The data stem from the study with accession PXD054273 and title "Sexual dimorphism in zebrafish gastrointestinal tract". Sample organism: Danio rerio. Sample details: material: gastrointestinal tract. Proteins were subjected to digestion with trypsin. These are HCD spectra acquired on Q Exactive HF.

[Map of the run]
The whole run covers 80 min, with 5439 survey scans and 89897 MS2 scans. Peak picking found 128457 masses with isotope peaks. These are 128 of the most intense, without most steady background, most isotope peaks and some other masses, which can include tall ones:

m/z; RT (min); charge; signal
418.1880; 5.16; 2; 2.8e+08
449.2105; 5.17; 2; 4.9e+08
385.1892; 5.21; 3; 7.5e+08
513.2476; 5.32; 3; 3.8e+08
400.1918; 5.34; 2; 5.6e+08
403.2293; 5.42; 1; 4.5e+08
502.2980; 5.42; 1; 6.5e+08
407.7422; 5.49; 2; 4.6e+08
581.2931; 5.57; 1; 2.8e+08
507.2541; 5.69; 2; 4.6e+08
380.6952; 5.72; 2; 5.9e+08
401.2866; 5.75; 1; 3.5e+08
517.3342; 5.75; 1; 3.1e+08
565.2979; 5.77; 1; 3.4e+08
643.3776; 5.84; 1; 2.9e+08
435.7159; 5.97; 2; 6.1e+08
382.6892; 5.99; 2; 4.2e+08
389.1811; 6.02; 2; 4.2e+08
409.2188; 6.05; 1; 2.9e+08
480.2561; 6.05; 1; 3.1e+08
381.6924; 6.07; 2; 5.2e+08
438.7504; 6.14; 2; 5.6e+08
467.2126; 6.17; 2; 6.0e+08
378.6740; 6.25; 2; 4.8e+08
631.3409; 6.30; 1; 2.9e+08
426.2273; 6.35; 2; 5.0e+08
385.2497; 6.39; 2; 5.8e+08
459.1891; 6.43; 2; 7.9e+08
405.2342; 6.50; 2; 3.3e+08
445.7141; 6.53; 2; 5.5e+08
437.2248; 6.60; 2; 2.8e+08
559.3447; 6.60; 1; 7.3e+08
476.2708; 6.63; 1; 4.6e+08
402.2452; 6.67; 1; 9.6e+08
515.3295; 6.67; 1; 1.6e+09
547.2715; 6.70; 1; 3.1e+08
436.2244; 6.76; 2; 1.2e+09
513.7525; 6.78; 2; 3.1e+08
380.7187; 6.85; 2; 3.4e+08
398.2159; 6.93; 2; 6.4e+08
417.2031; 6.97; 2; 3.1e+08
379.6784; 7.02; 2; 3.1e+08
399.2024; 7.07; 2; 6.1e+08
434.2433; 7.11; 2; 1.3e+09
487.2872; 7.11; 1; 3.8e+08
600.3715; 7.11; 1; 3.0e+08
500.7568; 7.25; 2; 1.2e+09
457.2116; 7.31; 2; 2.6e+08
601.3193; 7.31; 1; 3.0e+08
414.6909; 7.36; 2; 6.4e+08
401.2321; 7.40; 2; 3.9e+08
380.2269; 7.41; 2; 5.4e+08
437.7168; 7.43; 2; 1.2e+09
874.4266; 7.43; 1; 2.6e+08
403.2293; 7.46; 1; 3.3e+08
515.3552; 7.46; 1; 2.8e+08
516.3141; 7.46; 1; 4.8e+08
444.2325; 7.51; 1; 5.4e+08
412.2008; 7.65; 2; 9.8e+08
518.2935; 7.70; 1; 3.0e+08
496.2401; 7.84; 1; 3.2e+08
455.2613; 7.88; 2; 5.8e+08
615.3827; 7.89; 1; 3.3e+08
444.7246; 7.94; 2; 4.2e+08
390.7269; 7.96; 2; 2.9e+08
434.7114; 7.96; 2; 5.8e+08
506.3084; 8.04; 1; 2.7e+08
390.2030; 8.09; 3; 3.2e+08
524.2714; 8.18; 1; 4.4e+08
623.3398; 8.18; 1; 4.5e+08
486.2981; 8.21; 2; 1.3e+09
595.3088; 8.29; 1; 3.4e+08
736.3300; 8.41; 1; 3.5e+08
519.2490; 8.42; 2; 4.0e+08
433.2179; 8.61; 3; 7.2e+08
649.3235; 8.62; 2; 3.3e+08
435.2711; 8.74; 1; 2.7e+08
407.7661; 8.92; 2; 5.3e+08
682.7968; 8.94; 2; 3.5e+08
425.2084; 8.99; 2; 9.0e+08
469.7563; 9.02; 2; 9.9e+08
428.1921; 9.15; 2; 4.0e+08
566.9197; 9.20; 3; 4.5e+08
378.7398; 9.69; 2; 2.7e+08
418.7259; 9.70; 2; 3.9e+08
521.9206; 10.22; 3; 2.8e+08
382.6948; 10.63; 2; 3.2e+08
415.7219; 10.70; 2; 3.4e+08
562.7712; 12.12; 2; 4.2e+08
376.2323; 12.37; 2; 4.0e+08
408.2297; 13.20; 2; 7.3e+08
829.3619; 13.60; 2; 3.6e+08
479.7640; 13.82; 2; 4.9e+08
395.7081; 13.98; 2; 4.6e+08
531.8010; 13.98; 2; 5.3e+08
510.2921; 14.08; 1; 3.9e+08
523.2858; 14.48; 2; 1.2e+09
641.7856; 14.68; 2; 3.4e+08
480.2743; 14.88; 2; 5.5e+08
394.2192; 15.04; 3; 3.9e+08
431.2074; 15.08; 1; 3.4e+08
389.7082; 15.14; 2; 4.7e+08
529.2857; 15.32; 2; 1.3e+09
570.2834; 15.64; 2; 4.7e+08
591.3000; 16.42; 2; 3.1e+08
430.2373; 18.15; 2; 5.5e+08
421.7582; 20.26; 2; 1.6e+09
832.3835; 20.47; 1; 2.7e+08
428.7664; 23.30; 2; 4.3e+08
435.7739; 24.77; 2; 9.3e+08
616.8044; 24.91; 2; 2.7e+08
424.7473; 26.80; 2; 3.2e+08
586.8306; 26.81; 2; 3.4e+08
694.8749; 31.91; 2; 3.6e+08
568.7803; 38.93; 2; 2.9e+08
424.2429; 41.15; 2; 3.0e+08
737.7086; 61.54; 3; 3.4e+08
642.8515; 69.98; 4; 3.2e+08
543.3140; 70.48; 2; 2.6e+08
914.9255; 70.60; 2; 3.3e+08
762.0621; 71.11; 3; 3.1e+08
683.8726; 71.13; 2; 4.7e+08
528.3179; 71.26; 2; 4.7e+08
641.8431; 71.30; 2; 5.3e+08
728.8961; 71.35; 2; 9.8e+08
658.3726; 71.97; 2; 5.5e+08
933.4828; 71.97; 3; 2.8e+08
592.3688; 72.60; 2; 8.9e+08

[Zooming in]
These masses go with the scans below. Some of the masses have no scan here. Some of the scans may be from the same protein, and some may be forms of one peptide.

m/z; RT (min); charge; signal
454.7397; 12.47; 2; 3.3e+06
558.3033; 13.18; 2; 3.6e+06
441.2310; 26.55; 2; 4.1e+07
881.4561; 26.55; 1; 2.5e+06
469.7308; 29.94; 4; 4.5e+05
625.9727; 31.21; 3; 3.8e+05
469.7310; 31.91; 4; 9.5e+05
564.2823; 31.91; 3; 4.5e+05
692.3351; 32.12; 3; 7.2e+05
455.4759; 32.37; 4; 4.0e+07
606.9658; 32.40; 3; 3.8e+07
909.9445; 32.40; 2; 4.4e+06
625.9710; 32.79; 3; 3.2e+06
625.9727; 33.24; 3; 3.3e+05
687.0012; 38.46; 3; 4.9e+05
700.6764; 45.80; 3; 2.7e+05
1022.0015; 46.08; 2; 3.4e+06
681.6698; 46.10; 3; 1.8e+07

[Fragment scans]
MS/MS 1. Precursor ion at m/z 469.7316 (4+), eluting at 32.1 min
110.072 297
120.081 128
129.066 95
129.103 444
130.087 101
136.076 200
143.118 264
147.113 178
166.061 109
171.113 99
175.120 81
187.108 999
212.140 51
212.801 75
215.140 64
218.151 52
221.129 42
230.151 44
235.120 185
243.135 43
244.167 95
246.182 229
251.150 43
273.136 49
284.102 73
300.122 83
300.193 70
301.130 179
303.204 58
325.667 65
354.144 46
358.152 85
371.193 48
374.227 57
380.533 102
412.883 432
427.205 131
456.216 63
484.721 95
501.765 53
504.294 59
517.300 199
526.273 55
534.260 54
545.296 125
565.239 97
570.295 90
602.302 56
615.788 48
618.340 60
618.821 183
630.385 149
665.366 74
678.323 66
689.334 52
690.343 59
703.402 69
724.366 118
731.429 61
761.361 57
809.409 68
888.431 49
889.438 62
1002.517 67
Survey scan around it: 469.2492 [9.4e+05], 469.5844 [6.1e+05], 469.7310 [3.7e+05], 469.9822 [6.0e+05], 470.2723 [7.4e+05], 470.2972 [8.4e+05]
Potential peptides: {"GAYHPFTH[Carbamidomethyl]VYTPSDVK": 0.70}
Protein: Beta-hexosaminidase (hexb, A2BHD8), if the peptide is right
Ion assignments: 147.113 is y1, 246.182 is y2, 545.296 is y5, 809.409 is y7, 602.302 is y10^2, 724.366 is y12^2, 129.066 is b2, 484.721 is b8^2, 534.260 is b9^2, 615.788 is b10^2, 129.103 is y1-H2O, 130.087 is y1-NH3, 300.122 is int PSD, 110.072 is imm. H, 120.081 is imm. F, 136.076 is imm. Y

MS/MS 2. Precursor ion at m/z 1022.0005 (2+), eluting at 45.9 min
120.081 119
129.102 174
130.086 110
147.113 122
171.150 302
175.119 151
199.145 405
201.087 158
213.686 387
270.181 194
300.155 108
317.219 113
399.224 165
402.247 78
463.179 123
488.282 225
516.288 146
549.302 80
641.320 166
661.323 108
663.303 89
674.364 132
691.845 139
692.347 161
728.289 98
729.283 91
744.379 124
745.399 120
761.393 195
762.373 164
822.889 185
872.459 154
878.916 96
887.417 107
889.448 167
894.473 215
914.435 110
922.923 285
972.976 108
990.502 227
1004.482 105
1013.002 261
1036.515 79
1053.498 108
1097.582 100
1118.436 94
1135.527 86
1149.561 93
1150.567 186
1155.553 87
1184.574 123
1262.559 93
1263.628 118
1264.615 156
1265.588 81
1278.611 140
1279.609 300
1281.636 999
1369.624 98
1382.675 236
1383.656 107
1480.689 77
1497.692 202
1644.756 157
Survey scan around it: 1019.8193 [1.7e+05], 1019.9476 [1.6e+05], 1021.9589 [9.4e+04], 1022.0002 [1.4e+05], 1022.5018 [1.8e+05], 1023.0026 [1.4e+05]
Potential peptides: {"VVAEFDTPGHTQSWGNGIK": 0.99}
Protein: Beta-hexosaminidase (hexb, A2BHD8)
Ion assignments: 147.113 is y1, 317.219 is y3, 488.282 is y5, 674.364 is y6, 761.393 is y7, 889.448 is y8, 990.502 is y9, 1184.574 is y11, 1281.636 is y12, 641.320 is y12^2, 1382.675 is y13, 691.845 is y13^2, 1497.692 is y14, 1644.756 is y15, 822.889 is y15^2, 887.417 is y16^2, 922.923 is y17^2, 199.145 is b2, 270.181 is b3, 399.224 is b4, 661.323 is b6, 762.373 is b7, 1053.498 is b10, 1369.624 is b13, 129.102 is y1-H2O, 130.086 is y1-NH3, 744.379 is y7-NH3, 1263.628 is y12-H2O, 1480.689 is y14-NH3, 1264.615 is b12-H2O, 1265.588 is b12-NH3, 171.150 is a2, 1013.002 is precursor-H2O^2, 201.087 is int AE, 300.155 is int VAE, 463.179 is int AEFD, 120.081 is imm. F, 692.347 is y13^2 13C

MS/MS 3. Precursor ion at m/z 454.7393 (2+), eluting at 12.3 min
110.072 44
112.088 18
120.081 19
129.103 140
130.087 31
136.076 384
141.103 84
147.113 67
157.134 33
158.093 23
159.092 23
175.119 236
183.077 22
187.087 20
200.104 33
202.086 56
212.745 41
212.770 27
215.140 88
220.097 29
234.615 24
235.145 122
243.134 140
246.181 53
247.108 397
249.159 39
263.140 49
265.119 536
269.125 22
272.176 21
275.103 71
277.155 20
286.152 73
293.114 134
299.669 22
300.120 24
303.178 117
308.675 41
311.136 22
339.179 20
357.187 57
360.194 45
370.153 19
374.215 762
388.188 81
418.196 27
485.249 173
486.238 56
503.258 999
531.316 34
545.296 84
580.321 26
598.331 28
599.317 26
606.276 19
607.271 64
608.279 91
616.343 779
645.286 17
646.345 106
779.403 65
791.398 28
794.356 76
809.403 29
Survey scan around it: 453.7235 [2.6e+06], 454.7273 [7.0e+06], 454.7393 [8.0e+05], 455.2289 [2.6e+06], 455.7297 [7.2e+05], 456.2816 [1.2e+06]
Potential peptides: {"VYTPSDVK": 0.85}
Protein: Beta-hexosaminidase (hexb, A2BHD8)
Ion assignments: 147.113 is y1, 246.181 is y2, 545.296 is y5, 646.345 is y6, 809.403 is y7, 263.140 is b2, 129.103 is y1-H2O, 130.087 is y1-NH3, 791.398 is y7-H2O, 645.286 is b6-H2O, 235.145 is a2, 136.076 is imm. Y

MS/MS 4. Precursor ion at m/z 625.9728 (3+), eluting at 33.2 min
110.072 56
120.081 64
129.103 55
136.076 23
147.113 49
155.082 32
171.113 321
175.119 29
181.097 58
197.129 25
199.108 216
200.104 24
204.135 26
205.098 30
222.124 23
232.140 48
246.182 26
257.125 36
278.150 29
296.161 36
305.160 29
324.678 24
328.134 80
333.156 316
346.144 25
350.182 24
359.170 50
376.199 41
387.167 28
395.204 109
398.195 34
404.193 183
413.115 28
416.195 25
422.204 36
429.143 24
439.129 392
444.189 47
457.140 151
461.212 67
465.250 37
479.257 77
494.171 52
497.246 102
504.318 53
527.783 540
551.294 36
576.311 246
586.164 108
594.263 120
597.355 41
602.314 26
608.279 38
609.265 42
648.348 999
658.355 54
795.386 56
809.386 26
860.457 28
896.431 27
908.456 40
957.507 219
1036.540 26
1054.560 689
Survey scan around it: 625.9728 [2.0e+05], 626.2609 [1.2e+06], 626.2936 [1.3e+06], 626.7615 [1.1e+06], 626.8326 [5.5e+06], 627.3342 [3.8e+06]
Potential peptides: no peptide assigned

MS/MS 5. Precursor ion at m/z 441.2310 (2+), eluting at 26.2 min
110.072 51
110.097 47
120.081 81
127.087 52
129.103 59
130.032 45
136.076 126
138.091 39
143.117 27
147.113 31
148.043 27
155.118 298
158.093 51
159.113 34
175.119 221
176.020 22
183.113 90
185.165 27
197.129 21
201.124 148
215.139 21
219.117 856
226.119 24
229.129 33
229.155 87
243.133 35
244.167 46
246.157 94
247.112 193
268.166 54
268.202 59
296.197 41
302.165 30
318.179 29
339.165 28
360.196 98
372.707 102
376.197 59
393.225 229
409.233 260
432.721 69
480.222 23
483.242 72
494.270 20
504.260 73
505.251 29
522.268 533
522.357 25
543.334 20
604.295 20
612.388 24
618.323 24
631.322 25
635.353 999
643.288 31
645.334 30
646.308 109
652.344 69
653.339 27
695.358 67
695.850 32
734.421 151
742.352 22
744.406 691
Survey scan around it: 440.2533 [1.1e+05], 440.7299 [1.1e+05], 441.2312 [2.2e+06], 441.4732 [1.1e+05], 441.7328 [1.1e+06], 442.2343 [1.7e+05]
Potential peptides: {"M[Oxidation]VIEFAR": 0.99}
Protein: Beta-hexosaminidase (hexb, A2BHD8)
Ion assignments: 175.119 is y1, 246.157 is y2, 393.225 is y3, 522.268 is y4, 635.353 is y5, 318.179 is y5^2, 734.421 is y6, 247.112 is b2, 360.196 is b3, 158.093 is y1-NH3, 229.129 is y2-NH3, 376.197 is y3-NH3, 504.260 is y4-H2O, 618.323 is y5-NH3, 183.113 is b2-CH4SO, 296.197 is b3-CH4SO, 219.117 is a2, 409.233 is precursor-CH4SO^2, 432.721 is precursor-NH3^2, 215.139 is int IE-CO, 243.133 is int IE, 120.081 is imm. F

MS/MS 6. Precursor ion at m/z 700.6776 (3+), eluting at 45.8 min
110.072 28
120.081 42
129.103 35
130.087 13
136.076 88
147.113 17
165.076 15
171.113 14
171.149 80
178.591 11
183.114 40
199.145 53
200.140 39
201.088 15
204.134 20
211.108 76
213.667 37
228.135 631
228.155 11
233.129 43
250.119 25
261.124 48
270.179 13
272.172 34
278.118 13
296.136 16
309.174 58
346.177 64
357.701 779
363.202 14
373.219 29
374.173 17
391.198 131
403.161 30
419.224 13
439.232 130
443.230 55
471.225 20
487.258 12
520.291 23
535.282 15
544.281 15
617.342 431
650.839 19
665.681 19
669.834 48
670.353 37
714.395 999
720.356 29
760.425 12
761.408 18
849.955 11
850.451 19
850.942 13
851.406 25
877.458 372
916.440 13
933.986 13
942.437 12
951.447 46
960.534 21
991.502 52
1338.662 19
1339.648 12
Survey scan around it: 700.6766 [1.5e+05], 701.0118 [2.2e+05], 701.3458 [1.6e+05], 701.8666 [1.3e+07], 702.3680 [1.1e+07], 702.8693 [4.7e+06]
Potential peptides: {"VVAEFDTPGH[Carbamidomethyl]TQSWGNGIK": 0.35}
Protein: Beta-hexosaminidase (hexb, A2BHD8), if the peptide is right
Ion assignments: 147.113 is y1, 761.408 is y7, 1338.662 is y12, 669.834 is y12^2, 720.356 is y13^2, 851.406 is y15^2, 951.447 is y17^2, 199.145 is b2, 270.179 is b3, 916.440 is b9, 1339.648 is b12, 129.103 is y1-H2O, 130.087 is y1-NH3, 942.437 is y17-H2O^2, 171.149 is a2, 110.072 is imm. H, 120.081 is imm. F

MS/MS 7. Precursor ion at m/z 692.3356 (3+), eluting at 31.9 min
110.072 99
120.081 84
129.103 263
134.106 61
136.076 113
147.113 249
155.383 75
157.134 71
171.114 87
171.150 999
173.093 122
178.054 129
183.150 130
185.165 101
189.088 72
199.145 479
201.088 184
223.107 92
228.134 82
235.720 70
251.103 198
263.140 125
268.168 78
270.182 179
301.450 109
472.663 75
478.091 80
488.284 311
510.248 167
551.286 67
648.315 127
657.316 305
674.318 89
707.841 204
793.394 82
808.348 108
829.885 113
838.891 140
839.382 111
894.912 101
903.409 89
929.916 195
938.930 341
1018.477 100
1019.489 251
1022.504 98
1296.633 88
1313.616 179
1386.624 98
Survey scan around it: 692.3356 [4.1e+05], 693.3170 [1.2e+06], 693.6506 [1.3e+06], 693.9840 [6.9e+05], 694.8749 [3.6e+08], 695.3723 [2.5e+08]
Relative to scan 2, the neutral mass is about 32.00 Da heavier. The peaks in common include scan 2's b2, b3, y1 and y5. Moved by the same mass, divided by the ion's charge: that scan's y7 to 793.394, y12 to 1313.616, y12^2 to 657.316, y13^2 to 707.841, y15^2 to 838.891.
Potential peptides: {"VVAEFDTPGHTQSW[Dioxidation]GNGIK": 0.85}
Protein: Beta-hexosaminidase (hexb, A2BHD8)
Ion assignments: 147.113 is y1, 488.284 is y5, 793.394 is y7, 1313.616 is y12, 657.316 is y12^2, 707.841 is y13^2, 838.891 is y15^2, 903.409 is y16^2, 938.930 is y17^2, 199.145 is b2, 270.182 is b3, 129.103 is y1-H2O, 648.315 is y12-H2O^2, 829.885 is y15-H2O^2, 929.916 is y17-H2O^2, 171.150 is a2, 171.114 is int VA, 173.093 is int AE-CO, 201.088 is int AE, 110.072 is imm. H, 120.081 is imm. F

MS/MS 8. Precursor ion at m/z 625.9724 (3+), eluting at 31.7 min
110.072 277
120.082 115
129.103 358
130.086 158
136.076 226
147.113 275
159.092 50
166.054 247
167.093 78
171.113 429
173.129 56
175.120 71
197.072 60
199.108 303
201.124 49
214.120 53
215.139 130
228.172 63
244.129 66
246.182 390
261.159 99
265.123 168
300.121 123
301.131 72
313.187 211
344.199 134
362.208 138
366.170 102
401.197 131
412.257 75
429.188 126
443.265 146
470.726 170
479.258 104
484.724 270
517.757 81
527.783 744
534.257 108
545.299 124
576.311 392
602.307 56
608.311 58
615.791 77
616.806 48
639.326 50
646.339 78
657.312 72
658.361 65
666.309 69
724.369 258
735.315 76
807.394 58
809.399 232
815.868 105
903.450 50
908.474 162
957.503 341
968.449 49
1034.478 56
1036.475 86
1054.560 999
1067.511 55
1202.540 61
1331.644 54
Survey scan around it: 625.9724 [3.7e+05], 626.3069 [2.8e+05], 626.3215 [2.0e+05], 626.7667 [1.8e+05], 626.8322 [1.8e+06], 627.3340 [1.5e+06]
Compared with scan 3, this peptide measures about 967.43 Da heavier. Shared peaks include that scan's y1, y2, y5, y6 and y7.
Potential peptides: {"GAYHPFTH[Carbamidomethyl]VYTPSDVK": 0.75}
Protein: Beta-hexosaminidase (hexb, A2BHD8), if the peptide is right
Ion assignments: 147.113 is y1, 246.182 is y2, 545.299 is y5, 646.339 is y6, 809.399 is y7, 908.474 is y8, 602.307 is y10^2, 724.369 is y12^2, 429.188 is b4, 968.449 is b8, 484.724 is b8^2, 1067.511 is b9, 534.257 is b9^2, 615.791 is b10^2, 666.309 is b11^2, 815.868 is b14^2, 129.103 is y1-H2O, 130.086 is y1-NH3, 228.172 is y2-H2O, 657.312 is b11-H2O^2, 401.197 is a4, 300.121 is int PSD, 639.326 is int PFTH[Carbamidomethyl]V, 110.072 is imm. H, 120.082 is imm. F, 136.076 is imm. Y

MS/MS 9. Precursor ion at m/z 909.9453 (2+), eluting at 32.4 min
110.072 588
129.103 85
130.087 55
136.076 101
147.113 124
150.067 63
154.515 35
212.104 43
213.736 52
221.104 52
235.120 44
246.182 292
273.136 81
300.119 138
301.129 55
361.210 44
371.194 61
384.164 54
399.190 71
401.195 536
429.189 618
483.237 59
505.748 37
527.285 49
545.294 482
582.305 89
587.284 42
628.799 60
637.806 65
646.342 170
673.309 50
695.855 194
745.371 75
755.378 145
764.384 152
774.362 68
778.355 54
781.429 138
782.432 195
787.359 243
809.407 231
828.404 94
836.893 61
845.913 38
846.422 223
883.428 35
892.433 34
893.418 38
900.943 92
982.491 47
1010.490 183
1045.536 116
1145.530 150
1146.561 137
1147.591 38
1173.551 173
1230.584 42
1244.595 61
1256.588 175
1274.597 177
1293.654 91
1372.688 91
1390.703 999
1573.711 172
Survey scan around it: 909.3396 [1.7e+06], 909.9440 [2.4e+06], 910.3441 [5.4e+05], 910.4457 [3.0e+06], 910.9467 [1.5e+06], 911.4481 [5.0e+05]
Compared with scan 3, this peptide measures about 910.41 Da heavier. Recurring here: that scan's y1, y2, y5, y6 and y7. Moved by the same mass: that scan's b2 to 1173.551 (b10 here).
Potential peptides: {"GAYHPFTHVYTPSDVK": 0.99}
Protein: Beta-hexosaminidase (hexb, A2BHD8)
Ion assignments: 147.113 is y1, 246.182 is y2, 361.210 is y3, 545.294 is y5, 646.342 is y6, 809.407 is y7, 1045.536 is y9, 1293.654 is y11, 1390.703 is y12, 695.855 is y12^2, 764.384 is y13^2, 845.913 is y14^2, 429.189 is b4, 673.309 is b6, 774.362 is b7, 1010.490 is b9, 505.748 is b9^2, 1173.551 is b10, 587.284 is b10^2, 1274.597 is b11, 637.806 is b11^2, 1573.711 is b14, 787.359 is b14^2, 836.893 is b15^2, 129.103 is y1-H2O, 130.087 is y1-NH3, 527.285 is y5-H2O, 1372.688 is y12-H2O, 755.378 is y13-H2O^2, 1256.588 is b11-H2O, 628.799 is b11-H2O^2, 778.355 is b14-H2O^2, 401.195 is a4, 982.491 is a9, 900.943 is precursor-H2O^2, 235.120 is int HP, 273.136 is int YH-CO, 300.119 is int PSD, 301.129 is int YH, 399.190 is int PSDV, 483.237 is int HPFT, 582.305 is int PFTHV, 745.371 is int PFTHVY, 110.072 is imm. H, 136.076 is imm. Y

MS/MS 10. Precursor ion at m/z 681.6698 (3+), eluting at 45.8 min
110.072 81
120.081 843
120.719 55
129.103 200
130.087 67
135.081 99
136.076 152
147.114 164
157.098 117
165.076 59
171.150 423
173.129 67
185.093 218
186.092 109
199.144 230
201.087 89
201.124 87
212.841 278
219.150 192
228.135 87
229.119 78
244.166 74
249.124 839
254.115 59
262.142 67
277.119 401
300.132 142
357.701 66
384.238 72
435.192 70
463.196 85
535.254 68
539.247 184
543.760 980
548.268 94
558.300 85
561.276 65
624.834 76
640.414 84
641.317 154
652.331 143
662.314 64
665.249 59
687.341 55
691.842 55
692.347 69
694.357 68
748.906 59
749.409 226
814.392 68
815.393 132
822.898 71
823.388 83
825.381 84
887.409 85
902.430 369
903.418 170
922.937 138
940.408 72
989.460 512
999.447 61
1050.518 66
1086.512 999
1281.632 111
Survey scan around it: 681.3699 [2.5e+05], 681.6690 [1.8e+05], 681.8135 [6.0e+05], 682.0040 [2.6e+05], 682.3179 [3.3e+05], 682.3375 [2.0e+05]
The same neutral mass as scan 2, at another charge and at about the same time. The peaks in common include that scan's b2, y1, y12, y12^2, y13^2, y15^2, y16^2 and y17^2.
Potential peptides: {"VVAEFDTPGHTQSWGNGIK": 0.90}
Protein: Beta-hexosaminidase (hexb, A2BHD8)
Ion assignments: 147.114 is y1, 1281.632 is y12, 641.317 is y12^2, 691.842 is y13^2, 822.898 is y15^2, 887.409 is y16^2, 922.937 is y17^2, 199.144 is b2, 129.103 is y1-H2O, 130.087 is y1-NH3, 814.392 is y15-NH3^2, 171.150 is a2, 110.072 is imm. H, 120.081 is imm. F, 692.347 is y13^2 13C
Probably co-isolated: FEPSSYINYDK, 2+, precursor 681.81. Ions: 262.142 is y2, 277.119 is b2, 539.247 is y4, 652.331 is y5, 815.393 is y6, 902.430 is y7, 989.460 is y8, 1086.512 is y9

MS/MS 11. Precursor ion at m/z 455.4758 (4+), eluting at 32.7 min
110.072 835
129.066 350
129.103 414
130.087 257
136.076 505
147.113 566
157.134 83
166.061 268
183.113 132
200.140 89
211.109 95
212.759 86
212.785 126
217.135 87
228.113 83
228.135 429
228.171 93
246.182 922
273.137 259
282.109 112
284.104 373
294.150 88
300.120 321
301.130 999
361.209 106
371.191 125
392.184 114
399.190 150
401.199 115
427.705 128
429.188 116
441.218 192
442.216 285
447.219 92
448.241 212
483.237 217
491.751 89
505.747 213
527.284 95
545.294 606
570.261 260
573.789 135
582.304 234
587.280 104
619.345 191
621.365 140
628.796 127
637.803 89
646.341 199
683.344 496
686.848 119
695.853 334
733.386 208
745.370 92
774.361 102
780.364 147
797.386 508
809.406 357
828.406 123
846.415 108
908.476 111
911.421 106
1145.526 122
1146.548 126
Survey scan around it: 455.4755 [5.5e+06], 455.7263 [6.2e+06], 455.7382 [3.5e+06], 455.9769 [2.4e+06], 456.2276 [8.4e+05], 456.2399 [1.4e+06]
The same neutral mass as scan 9, in a different charge state and at about the same time. Recurring here: that scan's b11^2, y1, y2, y3, y5, y6, y7 and y12^2.
Potential peptides: {"GAYHPFTHVYTPSDVK": 0.99}
Protein: Beta-hexosaminidase (hexb, A2BHD8)
Ion assignments: 147.113 is y1, 246.182 is y2, 361.209 is y3, 448.241 is y4, 545.294 is y5, 646.341 is y6, 809.406 is y7, 908.476 is y8, 573.789 is y10^2, 695.853 is y12^2, 441.218 is y15^4, 129.066 is b2, 429.188 is b4, 774.361 is b7, 911.421 is b8, 505.747 is b9^2, 587.280 is b10^2, 637.803 is b11^2, 129.103 is y1-H2O, 130.087 is y1-NH3, 228.171 is y2-H2O, 527.284 is y5-H2O, 686.848 is y12-H2O^2, 628.796 is b11-H2O^2, 273.137 is int YH-CO, 282.109 is int PSD-H2O, 300.120 is int PSD, 301.130 is int YH, 399.190 is int PSDV, 483.237 is int HPFT, 582.304 is int PFTHV, 745.370 is int PFTHVY, 110.072 is imm. H, 136.076 is imm. Y

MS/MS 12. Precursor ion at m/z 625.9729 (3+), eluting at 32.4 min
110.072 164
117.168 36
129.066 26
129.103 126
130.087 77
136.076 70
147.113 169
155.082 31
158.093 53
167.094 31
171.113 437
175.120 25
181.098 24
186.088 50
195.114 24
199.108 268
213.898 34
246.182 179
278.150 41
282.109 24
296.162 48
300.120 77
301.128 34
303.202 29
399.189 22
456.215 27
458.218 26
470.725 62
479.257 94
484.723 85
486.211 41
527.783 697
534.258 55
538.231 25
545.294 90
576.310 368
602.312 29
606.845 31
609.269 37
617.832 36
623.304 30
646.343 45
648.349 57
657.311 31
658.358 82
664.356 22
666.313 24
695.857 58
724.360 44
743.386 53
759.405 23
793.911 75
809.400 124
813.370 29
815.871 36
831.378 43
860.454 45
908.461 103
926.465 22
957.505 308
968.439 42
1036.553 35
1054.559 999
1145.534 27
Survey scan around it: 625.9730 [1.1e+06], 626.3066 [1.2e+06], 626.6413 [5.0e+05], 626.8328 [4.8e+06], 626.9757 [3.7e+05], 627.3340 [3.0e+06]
Compared with scan 9, the neutral mass is about 57.02 Da heavier. Recurring here: scan 9's y1, y2, y5, y6, y7 and y12^2. Shifted by that mass, divided by the ion's charge: that scan's b4 to 486.211, b7 to 831.378, b9^2 to 534.258, b11^2 to 666.313, b14^2 to 815.871.
Potential peptides: {"GAYH[Carbamidomethyl]PFTHVYTPSDVK": 0.50, "[Carbamidomethyl]-GAYHPFTHVYTPSDVK": 0.20}
Protein: Beta-hexosaminidase (hexb, A2BHD8), if the peptide is right
Ion assignments for the first candidate: 147.113 is y1, 246.182 is y2, 545.294 is y5, 646.343 is y6, 809.400 is y7, 695.857 is y12^2, 129.066 is b2, 486.211 is b4, 831.378 is b7, 968.439 is b8, 484.723 is b8^2, 534.258 is b9^2, 666.313 is b11^2, 815.871 is b14^2, 129.103 is y1-H2O, 130.087 is y1-NH3, 813.370 is b7-H2O, 657.311 is b11-H2O^2, 458.218 is a4, 282.109 is int PSD-H2O, 300.120 is int PSD, 399.189 is int PSDV, 110.072 is imm. H, 136.076 is imm. Y

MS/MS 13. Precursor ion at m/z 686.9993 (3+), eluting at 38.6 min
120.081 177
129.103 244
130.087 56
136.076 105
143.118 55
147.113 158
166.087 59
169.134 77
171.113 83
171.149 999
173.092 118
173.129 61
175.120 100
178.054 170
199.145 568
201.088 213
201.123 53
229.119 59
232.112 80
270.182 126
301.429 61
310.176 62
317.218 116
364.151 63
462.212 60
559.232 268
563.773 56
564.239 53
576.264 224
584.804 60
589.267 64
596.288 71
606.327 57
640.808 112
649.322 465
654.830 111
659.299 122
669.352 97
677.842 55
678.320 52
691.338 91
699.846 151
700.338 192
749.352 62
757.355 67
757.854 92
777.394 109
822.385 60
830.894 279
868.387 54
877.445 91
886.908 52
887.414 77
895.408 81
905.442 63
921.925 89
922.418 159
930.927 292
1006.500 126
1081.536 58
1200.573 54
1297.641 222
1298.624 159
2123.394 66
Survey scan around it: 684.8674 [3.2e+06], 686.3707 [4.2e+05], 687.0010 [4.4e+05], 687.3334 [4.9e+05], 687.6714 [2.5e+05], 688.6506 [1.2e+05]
Compared with scan 10, this peptide measures about 15.99 Da heavier. Shared peaks include that scan's b2 and y1. Moved by the same mass, divided by the ion's charge: scan 10's y12 to 1297.641, y12^2 to 649.322, y13^2 to 699.846, y15^2 to 830.894, y16^2 to 895.408.
Potential peptides: {"VVAEFDTPGHTQSW[Oxidation]GNGIK": 0.70}
Protein: Beta-hexosaminidase (hexb, A2BHD8), if the peptide is right
Ion assignments: 147.113 is y1, 317.218 is y3, 777.394 is y7, 905.442 is y8, 1006.500 is y9, 1200.573 is y11, 1297.641 is y12, 649.322 is y12^2, 699.846 is y13^2, 757.355 is y14^2, 830.894 is y15^2, 895.408 is y16^2, 930.927 is y17^2, 199.145 is b2, 270.182 is b3, 129.103 is y1-H2O, 130.087 is y1-NH3, 563.773 is y10-NH3^2, 640.808 is y12-NH3^2, 691.338 is y13-NH3^2, 822.385 is y15-NH3^2, 886.908 is y16-NH3^2, 921.925 is y17-H2O^2, 922.418 is y17-NH3^2, 171.149 is a2, 143.118 is int VA-CO, 171.113 is int VA, 173.092 is int AE-CO, 201.088 is int AE, 364.151 is int FDT, 120.081 is imm. F, 757.854 is y14^2 13C, 887.414 is y16-NH3^2 13C

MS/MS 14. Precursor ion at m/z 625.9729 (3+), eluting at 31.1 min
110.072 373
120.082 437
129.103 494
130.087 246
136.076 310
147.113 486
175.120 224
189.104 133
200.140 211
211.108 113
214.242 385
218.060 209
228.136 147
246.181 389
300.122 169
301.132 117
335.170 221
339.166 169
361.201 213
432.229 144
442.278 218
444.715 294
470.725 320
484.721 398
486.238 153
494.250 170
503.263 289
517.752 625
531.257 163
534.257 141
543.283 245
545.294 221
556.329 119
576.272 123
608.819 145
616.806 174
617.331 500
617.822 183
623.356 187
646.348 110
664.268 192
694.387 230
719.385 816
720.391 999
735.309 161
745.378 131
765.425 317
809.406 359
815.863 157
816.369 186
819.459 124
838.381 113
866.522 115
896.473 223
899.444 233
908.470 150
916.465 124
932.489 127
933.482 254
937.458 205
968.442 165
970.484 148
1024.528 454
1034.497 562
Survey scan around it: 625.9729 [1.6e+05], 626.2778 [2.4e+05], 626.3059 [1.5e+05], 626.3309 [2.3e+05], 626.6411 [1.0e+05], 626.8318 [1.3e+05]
Potential peptides: {"GAYH[Carbamidomethyl]PFTHVYTPSDVK": 0.20, "GAYHPFTH[Carbamidomethyl]VYTPSDVK": 0.15}
Protein: Beta-hexosaminidase (hexb, A2BHD8), if the peptide is right
Ion assignments for the first candidate: 147.113 is y1, 246.181 is y2, 545.294 is y5, 646.348 is y6, 809.406 is y7, 908.470 is y8, 968.442 is b8, 484.721 is b8^2, 534.257 is b9^2, 815.863 is b14^2, 129.103 is y1-H2O, 130.087 is y1-NH3, 110.072 is imm. H, 120.082 is imm. F, 136.076 is imm. Y, 816.369 is b14^2 13C

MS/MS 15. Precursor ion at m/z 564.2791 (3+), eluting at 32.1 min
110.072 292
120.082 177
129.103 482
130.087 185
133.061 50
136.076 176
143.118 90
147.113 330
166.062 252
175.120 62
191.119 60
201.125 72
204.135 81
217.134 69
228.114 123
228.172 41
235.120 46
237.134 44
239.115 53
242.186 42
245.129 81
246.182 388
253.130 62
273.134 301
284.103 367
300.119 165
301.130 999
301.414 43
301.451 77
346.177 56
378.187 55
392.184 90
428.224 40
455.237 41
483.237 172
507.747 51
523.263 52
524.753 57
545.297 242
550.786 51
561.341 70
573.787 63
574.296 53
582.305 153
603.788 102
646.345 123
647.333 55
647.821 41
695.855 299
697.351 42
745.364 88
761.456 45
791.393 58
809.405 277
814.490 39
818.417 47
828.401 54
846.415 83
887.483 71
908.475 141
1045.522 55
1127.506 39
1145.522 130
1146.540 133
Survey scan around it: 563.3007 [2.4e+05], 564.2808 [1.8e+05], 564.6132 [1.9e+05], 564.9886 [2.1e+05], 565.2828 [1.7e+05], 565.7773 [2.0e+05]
Compared with scan 11, this peptide measures about 128.06 Da lighter. The peaks in common include that scan's y1, y2, y5, y6, y7, y8 and y12^2. Moved by the same mass: that scan's b4 to 301.130 (b2 here).
Potential peptides: {"YHPFTHVYTPSDVK": 0.99}
Protein: Beta-hexosaminidase (hexb, A2BHD8)
Ion assignments: 147.113 is y1, 246.182 is y2, 545.297 is y5, 646.345 is y6, 809.405 is y7, 908.475 is y8, 647.333 is y11^2, 695.855 is y12^2, 301.130 is b2, 392.184 is b6^2, 1146.540 is b9, 129.103 is y1-H2O, 130.087 is y1-NH3, 228.172 is y2-H2O, 791.393 is y7-H2O, 273.134 is a2, 217.134 is int PF-CO, 235.120 is int HP, 237.134 is int HV, 239.115 is int TH, 245.129 is int PF, 300.119 is int PSD, 346.177 is int PFT, 483.237 is int HPFT, 582.305 is int PFTHV, 745.364 is int PFTHVY, 110.072 is imm. H, 120.082 is imm. F, 136.076 is imm. Y

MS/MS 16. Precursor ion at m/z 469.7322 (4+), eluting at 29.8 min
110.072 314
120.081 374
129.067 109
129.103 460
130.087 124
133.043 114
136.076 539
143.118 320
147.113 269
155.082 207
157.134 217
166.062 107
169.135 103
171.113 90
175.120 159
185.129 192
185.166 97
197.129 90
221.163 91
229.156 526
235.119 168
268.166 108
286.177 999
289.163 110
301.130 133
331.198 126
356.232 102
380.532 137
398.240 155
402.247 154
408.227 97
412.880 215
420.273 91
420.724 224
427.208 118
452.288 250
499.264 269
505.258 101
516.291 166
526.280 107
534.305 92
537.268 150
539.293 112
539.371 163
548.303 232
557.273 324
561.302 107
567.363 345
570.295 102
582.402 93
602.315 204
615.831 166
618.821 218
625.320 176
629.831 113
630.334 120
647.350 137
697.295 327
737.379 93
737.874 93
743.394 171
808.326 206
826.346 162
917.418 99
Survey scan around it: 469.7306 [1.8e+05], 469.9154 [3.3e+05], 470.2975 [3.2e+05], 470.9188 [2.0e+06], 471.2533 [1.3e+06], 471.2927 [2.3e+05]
Potential peptides: {"GAYHPFTHVYTPSD[Carbamidomethyl]VK": 0.35}
Protein: Beta-hexosaminidase (hexb, A2BHD8), if the peptide is right
Ion assignments: 147.113 is y1, 505.258 is y4, 602.315 is y5, 129.067 is b2, 129.103 is y1-H2O, 130.087 is y1-NH3, 229.156 is y2-NH3, 110.072 is imm. H, 120.081 is imm. F, 136.076 is imm. Y

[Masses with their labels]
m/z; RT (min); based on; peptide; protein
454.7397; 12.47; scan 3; VYTPSDVK; hexb
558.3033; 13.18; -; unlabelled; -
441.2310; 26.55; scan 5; M[Oxidation]VIEFAR; hexb
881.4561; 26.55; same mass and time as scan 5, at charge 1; M[Oxidation]VIEFAR; hexb
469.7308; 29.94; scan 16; GAYHPFTHVYTPSD[Carbamidomethyl]VK (only a guess); hexb, if the peptide is right
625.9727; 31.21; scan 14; GAYH[Carbamidomethyl]PFTHVYTPSDVK (only a guess); hexb, if the peptide is right
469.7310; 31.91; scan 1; GAYHPFTH[Carbamidomethyl]VYTPSDVK (uncertain); hexb, if the peptide is right
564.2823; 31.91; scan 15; YHPFTHVYTPSDVK; hexb
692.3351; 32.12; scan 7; VVAEFDTPGHTQSW[Dioxidation]GNGIK; hexb
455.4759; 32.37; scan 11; GAYHPFTHVYTPSDVK; hexb
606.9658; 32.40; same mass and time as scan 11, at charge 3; GAYHPFTHVYTPSDVK; hexb
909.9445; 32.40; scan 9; GAYHPFTHVYTPSDVK; hexb
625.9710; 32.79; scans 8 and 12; GAYHPFTH[Carbamidomethyl]VYTPSDVK (uncertain); hexb, if the peptide is right
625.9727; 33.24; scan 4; unlabelled; -
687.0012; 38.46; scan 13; VVAEFDTPGHTQSW[Oxidation]GNGIK (uncertain); hexb, if the peptide is right
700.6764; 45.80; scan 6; VVAEFDTPGH[Carbamidomethyl]TQSWGNGIK (only a guess); hexb, if the peptide is right
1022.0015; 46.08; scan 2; VVAEFDTPGHTQSWGNGIK; hexb
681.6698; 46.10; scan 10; VVAEFDTPGHTQSWGNGIK; hexb

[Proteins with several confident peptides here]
- Scans 2, 3, 5, 7, 9, 10, 11 and 15: 5 peptides of Beta-hexosaminidase (hexb, A2BHD8). These scans cover residues 240-262 and 268-286 of its 541 residues. Scans 1, 6, 8, 12, 13, 14 and 16 may belong here too.